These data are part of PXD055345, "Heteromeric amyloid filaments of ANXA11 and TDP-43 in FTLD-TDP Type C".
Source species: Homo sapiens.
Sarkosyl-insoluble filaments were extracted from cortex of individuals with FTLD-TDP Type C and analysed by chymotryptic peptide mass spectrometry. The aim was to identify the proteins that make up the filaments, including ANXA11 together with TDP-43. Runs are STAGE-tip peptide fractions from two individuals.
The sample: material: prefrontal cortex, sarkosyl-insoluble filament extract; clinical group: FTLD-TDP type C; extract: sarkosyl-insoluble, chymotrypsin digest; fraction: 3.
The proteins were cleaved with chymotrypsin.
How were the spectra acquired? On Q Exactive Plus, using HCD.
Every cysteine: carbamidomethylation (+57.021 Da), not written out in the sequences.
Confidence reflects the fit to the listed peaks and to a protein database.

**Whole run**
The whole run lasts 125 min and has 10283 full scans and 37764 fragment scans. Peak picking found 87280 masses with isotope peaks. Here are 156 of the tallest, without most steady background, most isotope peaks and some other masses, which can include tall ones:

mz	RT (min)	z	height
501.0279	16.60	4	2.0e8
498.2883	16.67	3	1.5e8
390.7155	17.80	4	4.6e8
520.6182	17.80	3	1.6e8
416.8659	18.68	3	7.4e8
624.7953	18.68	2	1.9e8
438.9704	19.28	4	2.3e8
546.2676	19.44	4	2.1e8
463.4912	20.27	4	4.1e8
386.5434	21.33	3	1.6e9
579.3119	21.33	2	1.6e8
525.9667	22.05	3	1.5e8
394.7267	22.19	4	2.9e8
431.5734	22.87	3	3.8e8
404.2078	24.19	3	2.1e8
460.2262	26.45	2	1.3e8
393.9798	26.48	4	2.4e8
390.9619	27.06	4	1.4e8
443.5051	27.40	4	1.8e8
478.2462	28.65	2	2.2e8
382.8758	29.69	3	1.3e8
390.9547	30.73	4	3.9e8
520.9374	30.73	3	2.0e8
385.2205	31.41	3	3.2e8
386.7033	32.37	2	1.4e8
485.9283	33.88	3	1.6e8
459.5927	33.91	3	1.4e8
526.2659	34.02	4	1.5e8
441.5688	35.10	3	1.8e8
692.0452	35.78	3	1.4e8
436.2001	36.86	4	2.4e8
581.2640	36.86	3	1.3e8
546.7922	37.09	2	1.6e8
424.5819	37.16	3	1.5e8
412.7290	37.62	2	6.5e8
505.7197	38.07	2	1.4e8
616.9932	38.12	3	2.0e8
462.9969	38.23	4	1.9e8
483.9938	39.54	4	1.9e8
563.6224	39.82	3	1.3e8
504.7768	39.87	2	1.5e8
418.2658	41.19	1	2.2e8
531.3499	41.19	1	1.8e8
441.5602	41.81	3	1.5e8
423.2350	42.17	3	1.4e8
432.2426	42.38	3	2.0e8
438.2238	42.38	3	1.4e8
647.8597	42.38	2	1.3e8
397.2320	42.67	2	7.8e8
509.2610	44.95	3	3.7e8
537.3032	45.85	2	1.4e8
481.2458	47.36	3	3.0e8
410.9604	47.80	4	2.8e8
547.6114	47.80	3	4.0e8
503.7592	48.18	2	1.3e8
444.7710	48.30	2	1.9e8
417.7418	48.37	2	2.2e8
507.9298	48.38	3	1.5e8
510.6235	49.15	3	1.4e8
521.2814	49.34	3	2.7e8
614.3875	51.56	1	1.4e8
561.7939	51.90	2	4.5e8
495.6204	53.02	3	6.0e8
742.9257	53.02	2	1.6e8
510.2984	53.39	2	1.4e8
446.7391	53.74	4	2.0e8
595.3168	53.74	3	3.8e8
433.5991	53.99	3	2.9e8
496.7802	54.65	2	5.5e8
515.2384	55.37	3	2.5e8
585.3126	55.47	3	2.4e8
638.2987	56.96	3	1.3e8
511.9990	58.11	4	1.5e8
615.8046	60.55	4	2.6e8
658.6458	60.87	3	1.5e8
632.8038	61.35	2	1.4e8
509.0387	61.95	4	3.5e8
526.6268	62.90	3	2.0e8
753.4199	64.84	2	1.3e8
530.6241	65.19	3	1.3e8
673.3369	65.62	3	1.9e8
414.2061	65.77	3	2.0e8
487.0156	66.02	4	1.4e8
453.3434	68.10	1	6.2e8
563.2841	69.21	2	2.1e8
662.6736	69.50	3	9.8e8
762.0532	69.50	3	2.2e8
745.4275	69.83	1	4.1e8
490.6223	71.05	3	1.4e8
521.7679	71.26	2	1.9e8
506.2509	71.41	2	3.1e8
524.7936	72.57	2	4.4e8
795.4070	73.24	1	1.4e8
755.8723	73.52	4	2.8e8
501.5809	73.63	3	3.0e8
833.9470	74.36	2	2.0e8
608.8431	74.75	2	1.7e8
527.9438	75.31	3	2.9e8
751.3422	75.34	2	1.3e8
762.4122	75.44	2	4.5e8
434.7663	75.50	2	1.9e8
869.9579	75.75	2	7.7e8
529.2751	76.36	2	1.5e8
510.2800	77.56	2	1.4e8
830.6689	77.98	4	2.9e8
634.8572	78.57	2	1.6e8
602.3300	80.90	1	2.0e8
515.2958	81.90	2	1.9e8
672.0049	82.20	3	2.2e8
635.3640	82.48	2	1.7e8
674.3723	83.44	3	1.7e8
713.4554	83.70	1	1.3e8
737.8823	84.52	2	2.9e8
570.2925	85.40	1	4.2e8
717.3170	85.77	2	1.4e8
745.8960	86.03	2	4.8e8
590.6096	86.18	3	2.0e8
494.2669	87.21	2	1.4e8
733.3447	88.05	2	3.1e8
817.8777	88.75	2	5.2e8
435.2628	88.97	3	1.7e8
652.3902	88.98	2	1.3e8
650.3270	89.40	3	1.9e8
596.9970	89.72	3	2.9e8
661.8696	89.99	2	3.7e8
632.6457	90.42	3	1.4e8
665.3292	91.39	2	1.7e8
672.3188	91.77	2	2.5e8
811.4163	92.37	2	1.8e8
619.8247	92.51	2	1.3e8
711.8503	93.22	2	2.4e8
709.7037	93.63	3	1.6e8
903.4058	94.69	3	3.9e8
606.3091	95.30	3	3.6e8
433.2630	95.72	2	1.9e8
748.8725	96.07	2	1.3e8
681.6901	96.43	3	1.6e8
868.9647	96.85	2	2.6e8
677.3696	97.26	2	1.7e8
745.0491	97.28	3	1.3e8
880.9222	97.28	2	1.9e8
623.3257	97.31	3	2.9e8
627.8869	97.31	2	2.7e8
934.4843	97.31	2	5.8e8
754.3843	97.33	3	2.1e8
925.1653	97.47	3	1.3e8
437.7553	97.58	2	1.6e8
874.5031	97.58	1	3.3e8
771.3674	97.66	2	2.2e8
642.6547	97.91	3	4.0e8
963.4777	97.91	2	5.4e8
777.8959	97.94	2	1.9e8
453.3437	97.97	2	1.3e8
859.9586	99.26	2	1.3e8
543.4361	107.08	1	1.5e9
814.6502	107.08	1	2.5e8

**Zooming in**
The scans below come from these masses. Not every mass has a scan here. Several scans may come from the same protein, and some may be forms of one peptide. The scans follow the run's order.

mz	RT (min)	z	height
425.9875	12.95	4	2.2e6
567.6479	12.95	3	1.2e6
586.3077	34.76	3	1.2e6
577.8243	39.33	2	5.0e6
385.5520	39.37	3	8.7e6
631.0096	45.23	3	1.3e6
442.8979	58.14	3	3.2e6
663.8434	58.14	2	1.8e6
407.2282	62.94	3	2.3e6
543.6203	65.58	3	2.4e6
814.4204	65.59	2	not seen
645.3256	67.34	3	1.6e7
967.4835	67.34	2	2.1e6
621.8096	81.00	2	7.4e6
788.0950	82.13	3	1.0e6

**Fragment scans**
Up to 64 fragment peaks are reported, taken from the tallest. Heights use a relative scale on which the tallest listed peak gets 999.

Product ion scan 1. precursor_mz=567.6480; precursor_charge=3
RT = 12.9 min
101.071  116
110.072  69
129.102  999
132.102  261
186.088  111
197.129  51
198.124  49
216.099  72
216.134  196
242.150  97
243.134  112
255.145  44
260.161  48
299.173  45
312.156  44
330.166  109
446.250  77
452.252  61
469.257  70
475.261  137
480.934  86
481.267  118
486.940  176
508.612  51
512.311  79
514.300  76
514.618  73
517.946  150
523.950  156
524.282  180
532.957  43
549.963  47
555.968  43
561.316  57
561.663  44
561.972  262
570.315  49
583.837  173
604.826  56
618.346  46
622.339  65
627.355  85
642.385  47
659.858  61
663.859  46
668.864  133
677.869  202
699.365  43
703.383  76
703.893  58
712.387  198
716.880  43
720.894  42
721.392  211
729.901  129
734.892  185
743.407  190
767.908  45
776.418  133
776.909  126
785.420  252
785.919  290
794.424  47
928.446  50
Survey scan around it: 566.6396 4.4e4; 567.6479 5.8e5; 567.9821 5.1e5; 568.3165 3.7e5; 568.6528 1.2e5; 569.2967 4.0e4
Best candidate: SKGQLKTKASHSTSQL
Conf.: 99%
Competing matches: none
From: WD repeat-containing protein 37 (WDR37, Q9Y2I8)
Explained peaks:
ion	m/z
y1	132.102
y2	260.161
y14^2+	743.407
b2	216.134
b5	514.300
b11^2+	583.837
b12^2+	627.355
b13^2+	677.869
b14^2+	721.392
b15^2+	785.420
y2-H2O	242.150
y2-NH3	243.134
y3-NH3	330.166
y14-NH3^2+	734.892
b2-H2O	198.124
b3-H2O	255.145
b12-H2O^2+	618.346
b13-H2O^2+	668.864
b14-H2O^2+	712.387
b15-H2O^2+	776.418
b15-NH3^2+	776.909
precursor-NH3^3+	561.972
internal-GQ	186.088
internal-SQ	216.099
internal-GQL	299.173
Q immonium	101.071
H immonium	110.072
b15^2+ 13C	785.919

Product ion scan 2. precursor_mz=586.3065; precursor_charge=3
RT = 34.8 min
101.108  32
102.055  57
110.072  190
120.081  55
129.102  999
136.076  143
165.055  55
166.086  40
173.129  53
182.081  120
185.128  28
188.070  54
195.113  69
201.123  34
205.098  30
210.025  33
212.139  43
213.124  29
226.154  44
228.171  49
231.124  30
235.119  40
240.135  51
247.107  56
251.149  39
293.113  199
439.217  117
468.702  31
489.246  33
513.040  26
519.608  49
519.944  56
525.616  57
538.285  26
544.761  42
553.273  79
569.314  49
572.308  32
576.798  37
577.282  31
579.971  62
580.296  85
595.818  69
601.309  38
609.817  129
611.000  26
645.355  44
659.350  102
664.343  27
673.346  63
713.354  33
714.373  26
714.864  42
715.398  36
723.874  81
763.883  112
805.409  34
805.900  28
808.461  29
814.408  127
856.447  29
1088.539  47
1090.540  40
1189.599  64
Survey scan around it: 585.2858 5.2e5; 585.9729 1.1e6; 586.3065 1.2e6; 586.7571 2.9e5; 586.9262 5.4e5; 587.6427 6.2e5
Best candidate: KTTTSRAACQLVKEY picked at isotope +1
Conf.: 99%
Competing matches: none
From: WD repeat-containing protein 37 (WDR37, Q9Y2I8)
Explained peaks:
ion	m/z
y1	182.081
y3	439.217
y4	538.285
y12^2+	713.354
y13^2+	763.883
y14^2+	814.408
b9^2+	489.246
b10^2+	553.273
b11^2+	609.817
b12^2+	659.350
y2-H2O	293.113
y14-H2O^2+	805.409
y14-NH3^2+	805.900
b2-H2O	212.139
b2-NH3	213.124
b10-NH3^2+	544.761
a1	101.108
precursor-H2O^3+	579.971
precursor-NH3^3+	580.296
E immonium	102.055
Y immonium	136.076

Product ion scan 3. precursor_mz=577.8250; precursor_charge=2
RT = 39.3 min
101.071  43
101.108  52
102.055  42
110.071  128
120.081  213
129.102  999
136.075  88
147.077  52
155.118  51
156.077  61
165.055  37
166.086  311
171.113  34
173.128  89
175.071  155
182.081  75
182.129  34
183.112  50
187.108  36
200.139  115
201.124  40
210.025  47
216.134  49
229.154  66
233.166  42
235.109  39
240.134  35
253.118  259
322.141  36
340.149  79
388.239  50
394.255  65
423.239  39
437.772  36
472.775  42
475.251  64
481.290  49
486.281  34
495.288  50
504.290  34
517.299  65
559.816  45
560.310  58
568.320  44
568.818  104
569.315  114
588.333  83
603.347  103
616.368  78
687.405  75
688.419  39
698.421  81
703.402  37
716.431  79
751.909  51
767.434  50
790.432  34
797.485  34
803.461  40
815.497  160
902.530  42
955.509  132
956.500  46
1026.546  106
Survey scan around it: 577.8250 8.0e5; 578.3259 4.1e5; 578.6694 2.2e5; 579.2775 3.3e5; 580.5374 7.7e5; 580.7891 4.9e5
Best candidate: KASTSKIVSSF
Conf.: 99%
Competing matches: none
From: WD repeat-containing protein 37 (WDR37, Q9Y2I8)
Explained peaks:
ion	m/z
y1	166.086
y2	253.118
y3	340.149
y7	767.434
y9	955.509
y10	1026.546
b2	200.139
b5	475.251
b6	603.347
b7	716.431
b8	815.497
b9	902.530
b10^2+	495.288
y2-H2O	235.109
y3-H2O	322.141
b2-H2O	182.129
b2-NH3	183.112
b7-H2O	698.421
b8-H2O	797.485
b10-H2O^2+	486.281
a1	101.108
precursor-H2O^2+	568.818
precursor-NH3^2+	569.315
internal-SS-CO	147.077
internal-SS	175.071
internal-VS	187.108
internal-SK	216.134
F immonium	120.081

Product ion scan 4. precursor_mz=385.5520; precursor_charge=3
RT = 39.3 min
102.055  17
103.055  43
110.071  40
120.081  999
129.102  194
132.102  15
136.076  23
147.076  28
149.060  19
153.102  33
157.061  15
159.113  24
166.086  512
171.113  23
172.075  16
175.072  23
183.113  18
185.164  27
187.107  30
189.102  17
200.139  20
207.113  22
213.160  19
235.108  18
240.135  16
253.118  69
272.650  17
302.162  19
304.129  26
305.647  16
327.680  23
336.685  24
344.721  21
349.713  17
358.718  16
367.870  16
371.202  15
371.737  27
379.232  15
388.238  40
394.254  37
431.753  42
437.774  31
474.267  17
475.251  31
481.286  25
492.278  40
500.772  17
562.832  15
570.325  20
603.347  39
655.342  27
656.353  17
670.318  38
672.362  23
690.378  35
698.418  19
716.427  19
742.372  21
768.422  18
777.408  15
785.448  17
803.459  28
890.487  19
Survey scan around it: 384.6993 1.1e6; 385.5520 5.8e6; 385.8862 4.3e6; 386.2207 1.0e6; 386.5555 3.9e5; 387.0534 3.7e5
Same neutral mass as scan 3, in a different charge state and at about the same time. Recurring here: scan 3's b2, b5, b6, b7, y1 and y2.
Best candidate: KASTSKIVSSF
Conf.: 98%
Competing matches: none
From: WD repeat-containing protein 37 (WDR37, Q9Y2I8)
Explained peaks:
ion	m/z
y1	166.086
y2	253.118
b2	200.139
b5	475.251
b6	603.347
b7	716.427
b7^2+	358.718
y2-H2O	235.108
b2-NH3	183.113
b7-H2O	698.418
b7-H2O^2+	349.713
internal-SS-CO	147.076
internal-SS-H2O	157.061
internal-VS-CO	159.113
internal-SS	175.072
internal-IV-CO	185.164
internal-VS	187.107
internal-IV	213.160
F immonium	120.081

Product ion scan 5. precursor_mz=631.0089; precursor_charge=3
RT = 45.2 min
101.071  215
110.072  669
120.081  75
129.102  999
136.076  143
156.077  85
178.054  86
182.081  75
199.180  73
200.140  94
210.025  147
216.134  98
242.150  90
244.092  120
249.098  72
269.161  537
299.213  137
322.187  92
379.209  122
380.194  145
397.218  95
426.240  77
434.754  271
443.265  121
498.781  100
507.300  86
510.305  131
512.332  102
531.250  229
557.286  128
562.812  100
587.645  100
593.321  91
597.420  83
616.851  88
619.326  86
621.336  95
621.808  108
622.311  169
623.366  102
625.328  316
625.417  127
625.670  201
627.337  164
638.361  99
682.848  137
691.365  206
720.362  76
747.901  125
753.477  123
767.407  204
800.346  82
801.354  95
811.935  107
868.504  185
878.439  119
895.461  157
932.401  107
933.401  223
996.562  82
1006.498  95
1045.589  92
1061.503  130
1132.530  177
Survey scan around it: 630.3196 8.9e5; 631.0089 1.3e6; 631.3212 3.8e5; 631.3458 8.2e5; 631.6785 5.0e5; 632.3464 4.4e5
Best candidate: NRKLIQDQQEQIQHL
Conf.: 99%
Competing matches: none
From: DNA repair protein RAD50 (RAD50, Q92878)
Explained peaks:
ion	m/z
y2	269.161
y3	397.218
y4	510.305
y5	638.361
y6	767.407
y7	895.461
b4	512.332
b5	625.417
b6	753.477
b7	868.504
b7^2+	434.754
b8	996.562
b8^2+	498.781
b9^2+	562.812
b10^2+	627.337
b11^2+	691.365
b12^2+	747.901
b13^2+	811.935
y3-H2O	379.209
y3-NH3	380.194
y5-NH3	621.336
y7-NH3	878.439
y8-NH3	1006.498
b7-NH3^2+	426.240
b11-NH3^2+	682.848
a5	597.420
precursor-NH3^3+	625.328
internal-IQ	242.150
internal-QD	244.092
Q immonium	101.071
H immonium	110.072

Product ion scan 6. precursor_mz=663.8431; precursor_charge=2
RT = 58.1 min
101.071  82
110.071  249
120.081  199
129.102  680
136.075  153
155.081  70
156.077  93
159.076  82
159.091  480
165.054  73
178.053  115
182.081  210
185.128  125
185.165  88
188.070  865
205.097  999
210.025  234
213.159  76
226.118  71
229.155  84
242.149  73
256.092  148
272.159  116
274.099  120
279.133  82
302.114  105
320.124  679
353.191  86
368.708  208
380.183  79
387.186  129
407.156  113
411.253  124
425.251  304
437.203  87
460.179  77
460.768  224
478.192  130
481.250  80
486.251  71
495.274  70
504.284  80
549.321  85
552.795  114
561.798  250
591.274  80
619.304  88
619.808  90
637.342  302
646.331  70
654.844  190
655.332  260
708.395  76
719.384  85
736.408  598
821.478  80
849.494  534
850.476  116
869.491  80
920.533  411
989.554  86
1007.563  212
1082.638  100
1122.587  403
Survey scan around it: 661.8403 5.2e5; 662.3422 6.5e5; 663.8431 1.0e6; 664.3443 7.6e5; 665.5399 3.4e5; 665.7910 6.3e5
Best candidate: KSHQGVVIASDW
Conf.: 99%
Competing matches: none
From: WD repeat-containing protein 37 (WDR37, Q9Y2I8)
Explained peaks:
ion	m/z
y1	205.097
y2	320.124
y3	407.156
y4	478.192
y5	591.274
b3	353.191
b4	481.250
b6	637.342
b7	736.408
b7^2+	368.708
b8	849.494
b8^2+	425.251
b9	920.533
b9^2+	460.768
b10	1007.563
b10^2+	504.284
b11	1122.587
b11^2+	561.798
y2-H2O	302.114
y4-H2O	460.179
b7-NH3	719.384
b10-H2O	989.554
b10-H2O^2+	495.274
b11-H2O^2+	552.795
precursor-H2O^2+	654.844
precursor-NH3^2+	655.332
internal-AS	159.076
internal-IA	185.128
internal-VI-CO	185.165
internal-VI	213.159
internal-IAS	272.159
internal-IASD	387.186
Q immonium	101.071
H immonium	110.071
W immonium	159.091

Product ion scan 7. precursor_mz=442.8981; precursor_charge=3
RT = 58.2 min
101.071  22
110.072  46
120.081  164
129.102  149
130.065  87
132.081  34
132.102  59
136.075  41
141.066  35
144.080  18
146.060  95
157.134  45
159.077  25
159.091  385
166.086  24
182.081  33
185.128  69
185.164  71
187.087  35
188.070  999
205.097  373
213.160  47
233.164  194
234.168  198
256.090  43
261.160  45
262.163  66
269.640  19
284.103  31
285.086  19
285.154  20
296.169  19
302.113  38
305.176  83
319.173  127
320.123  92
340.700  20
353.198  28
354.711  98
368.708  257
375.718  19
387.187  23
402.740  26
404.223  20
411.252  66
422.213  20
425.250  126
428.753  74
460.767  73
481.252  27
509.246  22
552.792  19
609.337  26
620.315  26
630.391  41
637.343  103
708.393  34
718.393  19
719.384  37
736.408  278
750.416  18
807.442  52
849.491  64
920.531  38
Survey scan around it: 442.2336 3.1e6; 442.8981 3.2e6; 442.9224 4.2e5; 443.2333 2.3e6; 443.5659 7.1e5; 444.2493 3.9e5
Same neutral mass as scan 6, in a different charge state and at about the same time. Recurring here: that scan's b7, b7^2+, b8, b8^2+, b9, b9^2+, y1 and y2.
Best candidate: KSHQGVVIASDW
Conf.: 99%
Competing matches: none
From: WD repeat-containing protein 37 (WDR37, Q9Y2I8)
Explained peaks:
ion	m/z
y1	205.097
y2	320.123
b4	481.252
b5^2+	269.640
b6	637.343
b6^2+	319.173
b7	736.408
b7^2+	368.708
b8	849.491
b8^2+	425.250
b9	920.531
b9^2+	460.767
y1-H2O	187.087
y2-H2O	302.113
b6-NH3	620.315
b7-H2O	718.393
b7-NH3	719.384
b11-H2O^2+	552.792
internal-QGV	285.154
internal-IASD	387.187
internal-HQGV	422.213
Q immonium	101.071
H immonium	110.072
W immonium	159.091

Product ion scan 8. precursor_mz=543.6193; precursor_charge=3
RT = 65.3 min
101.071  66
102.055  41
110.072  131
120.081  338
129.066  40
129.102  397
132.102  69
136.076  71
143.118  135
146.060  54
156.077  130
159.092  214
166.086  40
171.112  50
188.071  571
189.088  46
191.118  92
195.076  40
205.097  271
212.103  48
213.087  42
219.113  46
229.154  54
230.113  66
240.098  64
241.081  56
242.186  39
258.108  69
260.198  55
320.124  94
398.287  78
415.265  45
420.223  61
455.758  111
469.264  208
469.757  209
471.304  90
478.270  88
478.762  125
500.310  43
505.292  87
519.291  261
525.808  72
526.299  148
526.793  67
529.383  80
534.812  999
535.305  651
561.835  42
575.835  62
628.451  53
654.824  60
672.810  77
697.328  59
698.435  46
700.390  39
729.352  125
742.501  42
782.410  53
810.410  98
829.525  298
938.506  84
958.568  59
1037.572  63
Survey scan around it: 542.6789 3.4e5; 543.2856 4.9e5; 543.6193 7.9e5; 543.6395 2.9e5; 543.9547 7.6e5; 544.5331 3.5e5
Best candidate: TSLKSHQGVVIASDW picked at isotope +1
Conf.: 99%
Competing matches: none
From: WD repeat-containing protein 37 (WDR37, Q9Y2I8)
Explained peaks:
ion	m/z
y1	205.097
y2	320.124
b2	189.088
b7	782.410
b8^2+	420.223
b9	938.506
b9^2+	469.757
b10	1037.572
b10^2+	519.291
b11^2+	575.835
Q immonium	101.071
H immonium	110.072
W immonium	159.092

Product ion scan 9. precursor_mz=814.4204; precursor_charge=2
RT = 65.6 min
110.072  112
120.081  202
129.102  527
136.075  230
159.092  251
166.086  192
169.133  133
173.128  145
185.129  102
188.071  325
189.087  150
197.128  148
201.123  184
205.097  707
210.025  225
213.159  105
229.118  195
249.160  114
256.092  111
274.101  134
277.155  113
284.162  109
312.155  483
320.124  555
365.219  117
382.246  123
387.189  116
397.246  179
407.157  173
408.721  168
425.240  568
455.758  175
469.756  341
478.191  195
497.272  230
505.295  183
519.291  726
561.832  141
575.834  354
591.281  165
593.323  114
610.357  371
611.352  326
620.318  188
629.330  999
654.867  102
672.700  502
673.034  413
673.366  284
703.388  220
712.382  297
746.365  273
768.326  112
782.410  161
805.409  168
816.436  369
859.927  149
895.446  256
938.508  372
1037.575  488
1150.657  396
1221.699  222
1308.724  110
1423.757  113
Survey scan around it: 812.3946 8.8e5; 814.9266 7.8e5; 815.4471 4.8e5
Against scan 7, the neutral mass is about 301.15 Da heavier. The peaks in common include scan 7's y1 and y2. Shifted by that mass, divided by the ion's charge: scan 7's b4 to 782.410 (b7 here), b6 to 938.508 (b9 here), b6^2+ to 469.756 (b9^2+ here), b7 to 1037.575 (b10 here), b7^2+ to 519.291 (b10^2+ here).
Best candidate: TSLKSHQGVVIASDW
Conf.: 90%
Competing matches: none
From: WD repeat-containing protein 37 (WDR37, Q9Y2I8)
Explained peaks:
ion	m/z
y1	205.097
y2	320.124
y3	407.157
y4	478.191
y5	591.281
b2	189.087
b7	782.410
b9	938.508
b9^2+	469.756
b10	1037.575
b10^2+	519.291
b11	1150.657
b11^2+	575.834
b12	1221.699
b12^2+	611.352
b13	1308.724
b13^2+	654.867
b14	1423.757
b14^2+	712.382
b3-H2O	284.162
internal-SL-CO	173.128
internal-IA	185.129
internal-SL	201.123
internal-VI	213.159
internal-IASD	387.189
H immonium	110.072
W immonium	159.092

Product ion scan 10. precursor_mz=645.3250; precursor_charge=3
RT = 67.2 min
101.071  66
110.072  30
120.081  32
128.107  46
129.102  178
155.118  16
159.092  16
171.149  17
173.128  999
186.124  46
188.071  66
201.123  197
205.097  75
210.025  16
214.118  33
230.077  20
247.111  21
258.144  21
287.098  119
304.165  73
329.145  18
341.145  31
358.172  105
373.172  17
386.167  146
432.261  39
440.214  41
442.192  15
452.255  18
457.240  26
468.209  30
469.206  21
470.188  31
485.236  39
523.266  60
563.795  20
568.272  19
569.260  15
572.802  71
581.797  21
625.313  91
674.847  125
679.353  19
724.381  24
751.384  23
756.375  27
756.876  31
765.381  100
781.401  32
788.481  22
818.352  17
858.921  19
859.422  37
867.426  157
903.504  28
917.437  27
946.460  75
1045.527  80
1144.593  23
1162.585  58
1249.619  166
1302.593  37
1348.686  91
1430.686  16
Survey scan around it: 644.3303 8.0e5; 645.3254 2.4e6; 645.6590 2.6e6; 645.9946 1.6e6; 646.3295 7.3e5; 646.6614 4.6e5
Best candidate: TVGDNVVSGSDDRTVKVW
Conf.: 99%
Competing matches: none
From: WD repeat-containing protein 37 (WDR37, Q9Y2I8)
Explained peaks:
ion	m/z
y1	205.097
y2	304.165
y3	432.261
y6	788.481
y7	903.504
y7^2+	452.255
y10	1162.585
y10^2+	581.797
y11	1249.619
y11^2+	625.313
y12	1348.686
y12^2+	674.847
y13^2+	724.381
y14^2+	781.401
y16^2+	867.426
b2	201.123
b3	258.144
b4	373.172
b13	1302.593
y16-NH3^2+	858.921
b5-H2O	469.206
b5-NH3	470.188
b6-H2O	568.272
b6-NH3	569.260
a2	173.128
internal-NV-CO	186.124
internal-NV	214.118
internal-DN	230.077
internal-GDN	287.098
internal-DNV	329.145
internal-VGDN	386.167
W immonium	159.092
y16-NH3^2+ 13C	859.422

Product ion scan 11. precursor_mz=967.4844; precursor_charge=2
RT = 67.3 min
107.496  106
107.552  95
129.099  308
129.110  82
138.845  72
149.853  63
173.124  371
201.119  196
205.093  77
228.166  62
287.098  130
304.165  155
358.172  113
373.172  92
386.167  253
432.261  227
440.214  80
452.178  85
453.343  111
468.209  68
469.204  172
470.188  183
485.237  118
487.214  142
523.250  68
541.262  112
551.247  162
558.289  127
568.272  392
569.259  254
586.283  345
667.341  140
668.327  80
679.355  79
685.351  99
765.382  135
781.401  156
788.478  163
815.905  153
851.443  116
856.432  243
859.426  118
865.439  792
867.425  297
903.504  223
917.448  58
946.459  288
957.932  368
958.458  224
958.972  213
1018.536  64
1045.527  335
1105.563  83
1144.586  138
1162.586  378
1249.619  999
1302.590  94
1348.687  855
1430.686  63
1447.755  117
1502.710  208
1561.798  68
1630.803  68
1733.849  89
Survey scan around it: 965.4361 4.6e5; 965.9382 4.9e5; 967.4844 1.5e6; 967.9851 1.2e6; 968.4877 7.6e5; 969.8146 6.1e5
Same neutral mass as scan 10, in a different charge state and at about the same time. Recurring here: scan 10's y3, y6, y7, y10, y11, y12, y14^2+ and y16^2+.
Best candidate: TVGDNVVSGSDDRTVKVW
Conf.: 99%
Competing matches: none
From: WD repeat-containing protein 37 (WDR37, Q9Y2I8)
Explained peaks:
ion	m/z
y2	304.165
y3	432.261
y6	788.478
y7	903.504
y8	1018.536
y9	1105.563
y10	1162.586
y11	1249.619
y12	1348.687
y13	1447.755
y14	1561.798
y14^2+	781.401
y16	1733.849
y16^2+	867.425
b4	373.172
b5	487.214
b6	586.283
b7	685.351
b13	1302.590
b15	1502.710
b16	1630.803
b16^2+	815.905
b17^2+	865.439
b5-H2O	469.204
b5-NH3	470.188
b6-H2O	568.272
b6-NH3	569.259
b7-H2O	667.341
b7-NH3	668.327
b17-H2O^2+	856.432
a6	558.289
precursor-NH3^2+	958.972
internal-GDN	287.098
internal-VGDN	386.167

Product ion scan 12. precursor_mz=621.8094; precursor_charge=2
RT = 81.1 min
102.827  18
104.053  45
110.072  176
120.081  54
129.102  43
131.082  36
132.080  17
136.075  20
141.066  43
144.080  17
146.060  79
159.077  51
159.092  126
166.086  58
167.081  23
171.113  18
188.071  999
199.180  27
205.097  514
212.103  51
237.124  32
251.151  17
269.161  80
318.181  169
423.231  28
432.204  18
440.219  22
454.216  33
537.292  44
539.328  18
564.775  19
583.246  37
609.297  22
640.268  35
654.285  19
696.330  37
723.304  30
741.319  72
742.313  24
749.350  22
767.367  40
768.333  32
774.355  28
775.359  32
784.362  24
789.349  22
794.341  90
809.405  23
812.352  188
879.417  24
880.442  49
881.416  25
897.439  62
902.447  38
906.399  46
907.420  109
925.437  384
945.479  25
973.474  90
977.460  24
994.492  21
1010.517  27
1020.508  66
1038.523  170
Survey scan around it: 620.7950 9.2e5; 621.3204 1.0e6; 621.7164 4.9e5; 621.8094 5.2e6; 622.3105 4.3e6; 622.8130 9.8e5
Best candidate: GTASADHTALLW
Conf.: 99%
Competing matches: none
From: WD repeat-containing protein 37 (WDR37, Q9Y2I8)
Explained peaks:
ion	m/z
y1	205.097
y2	318.181
b2	159.077
b7	640.268
b8	741.319
b9	812.352
b10	925.437
b11	1038.523
b2-H2O	141.066
b3-H2O	212.103
b8-H2O	723.304
b9-H2O	794.341
b10-H2O	907.420
b10-H2O^2+	454.216
b11-H2O	1020.508
a2	131.082
a9	784.362
a10	897.439
H immonium	110.072
W immonium	159.092

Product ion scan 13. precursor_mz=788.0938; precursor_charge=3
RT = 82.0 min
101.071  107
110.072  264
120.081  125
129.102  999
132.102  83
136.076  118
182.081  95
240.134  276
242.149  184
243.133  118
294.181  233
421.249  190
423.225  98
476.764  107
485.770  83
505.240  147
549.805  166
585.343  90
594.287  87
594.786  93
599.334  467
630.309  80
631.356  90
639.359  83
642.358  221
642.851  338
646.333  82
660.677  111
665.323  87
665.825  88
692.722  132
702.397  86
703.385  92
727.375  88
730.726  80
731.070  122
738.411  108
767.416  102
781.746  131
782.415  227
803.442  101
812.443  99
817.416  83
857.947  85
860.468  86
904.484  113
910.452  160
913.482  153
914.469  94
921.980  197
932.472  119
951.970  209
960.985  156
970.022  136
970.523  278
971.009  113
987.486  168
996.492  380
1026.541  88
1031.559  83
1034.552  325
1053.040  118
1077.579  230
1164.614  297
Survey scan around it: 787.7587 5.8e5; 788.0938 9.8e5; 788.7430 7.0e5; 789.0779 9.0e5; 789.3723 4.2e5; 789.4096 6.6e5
Best candidate: REIKDAKEQVSPLETTLEKF picked at isotope +1
Conf.: 99%
Competing matches: none
From: DNA repair protein RAD50 (RAD50, Q92878)
Explained peaks:
ion	m/z
y2	294.181
y3	423.225
y6	738.411
y9	1077.579
y10	1164.614
y15^2+	860.468
b5	642.358
b7^2+	421.249
b8	970.523
b8^2+	485.770
b9^2+	549.805
b10^2+	599.334
b11^2+	642.851
b14^2+	812.443
b16^2+	913.482
b17^2+	970.022
b18^2+	1034.552
b8-H2O^2+	476.764
b14-H2O^2+	803.442
b16-H2O^2+	904.484
precursor-H2O^3+	781.746
Q immonium	101.071
F immonium	120.081

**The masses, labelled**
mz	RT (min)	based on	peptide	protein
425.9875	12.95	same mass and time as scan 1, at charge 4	SKGQLKTKASHSTSQL	WDR37
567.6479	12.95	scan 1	SKGQLKTKASHSTSQL	WDR37
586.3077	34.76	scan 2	KTTTSRAACQLVKEY picked at isotope +1	WDR37
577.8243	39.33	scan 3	KASTSKIVSSF	WDR37
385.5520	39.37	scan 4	KASTSKIVSSF	WDR37
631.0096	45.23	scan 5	NRKLIQDQQEQIQHL	RAD50
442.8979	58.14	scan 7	KSHQGVVIASDW	WDR37
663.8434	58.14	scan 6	KSHQGVVIASDW	WDR37
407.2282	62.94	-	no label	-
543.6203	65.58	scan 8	TSLKSHQGVVIASDW picked at isotope +1	WDR37
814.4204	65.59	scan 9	TSLKSHQGVVIASDW	WDR37
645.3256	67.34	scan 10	TVGDNVVSGSDDRTVKVW	WDR37
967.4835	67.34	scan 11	TVGDNVVSGSDDRTVKVW	WDR37
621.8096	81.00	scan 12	GTASADHTALLW	WDR37
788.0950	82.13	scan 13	REIKDAKEQVSPLETTLEKF picked at isotope +1	RAD50

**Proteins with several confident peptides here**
- Scans 1, 2, 3, 4, 6, 7, 8, 9, 10, 11 and 12: 7 peptides of WD repeat-containing protein 37 (WDR37, Q9Y2I8). These scans cover residues 103-118, 127-152, 173-184, 275-289 and 376-393 of its 494 residues.
- Scans 5 and 13: 2 peptides of DNA repair protein RAD50 (RAD50, Q92878). These scans cover residues 849-863 and 903-922 of its 1312 residues.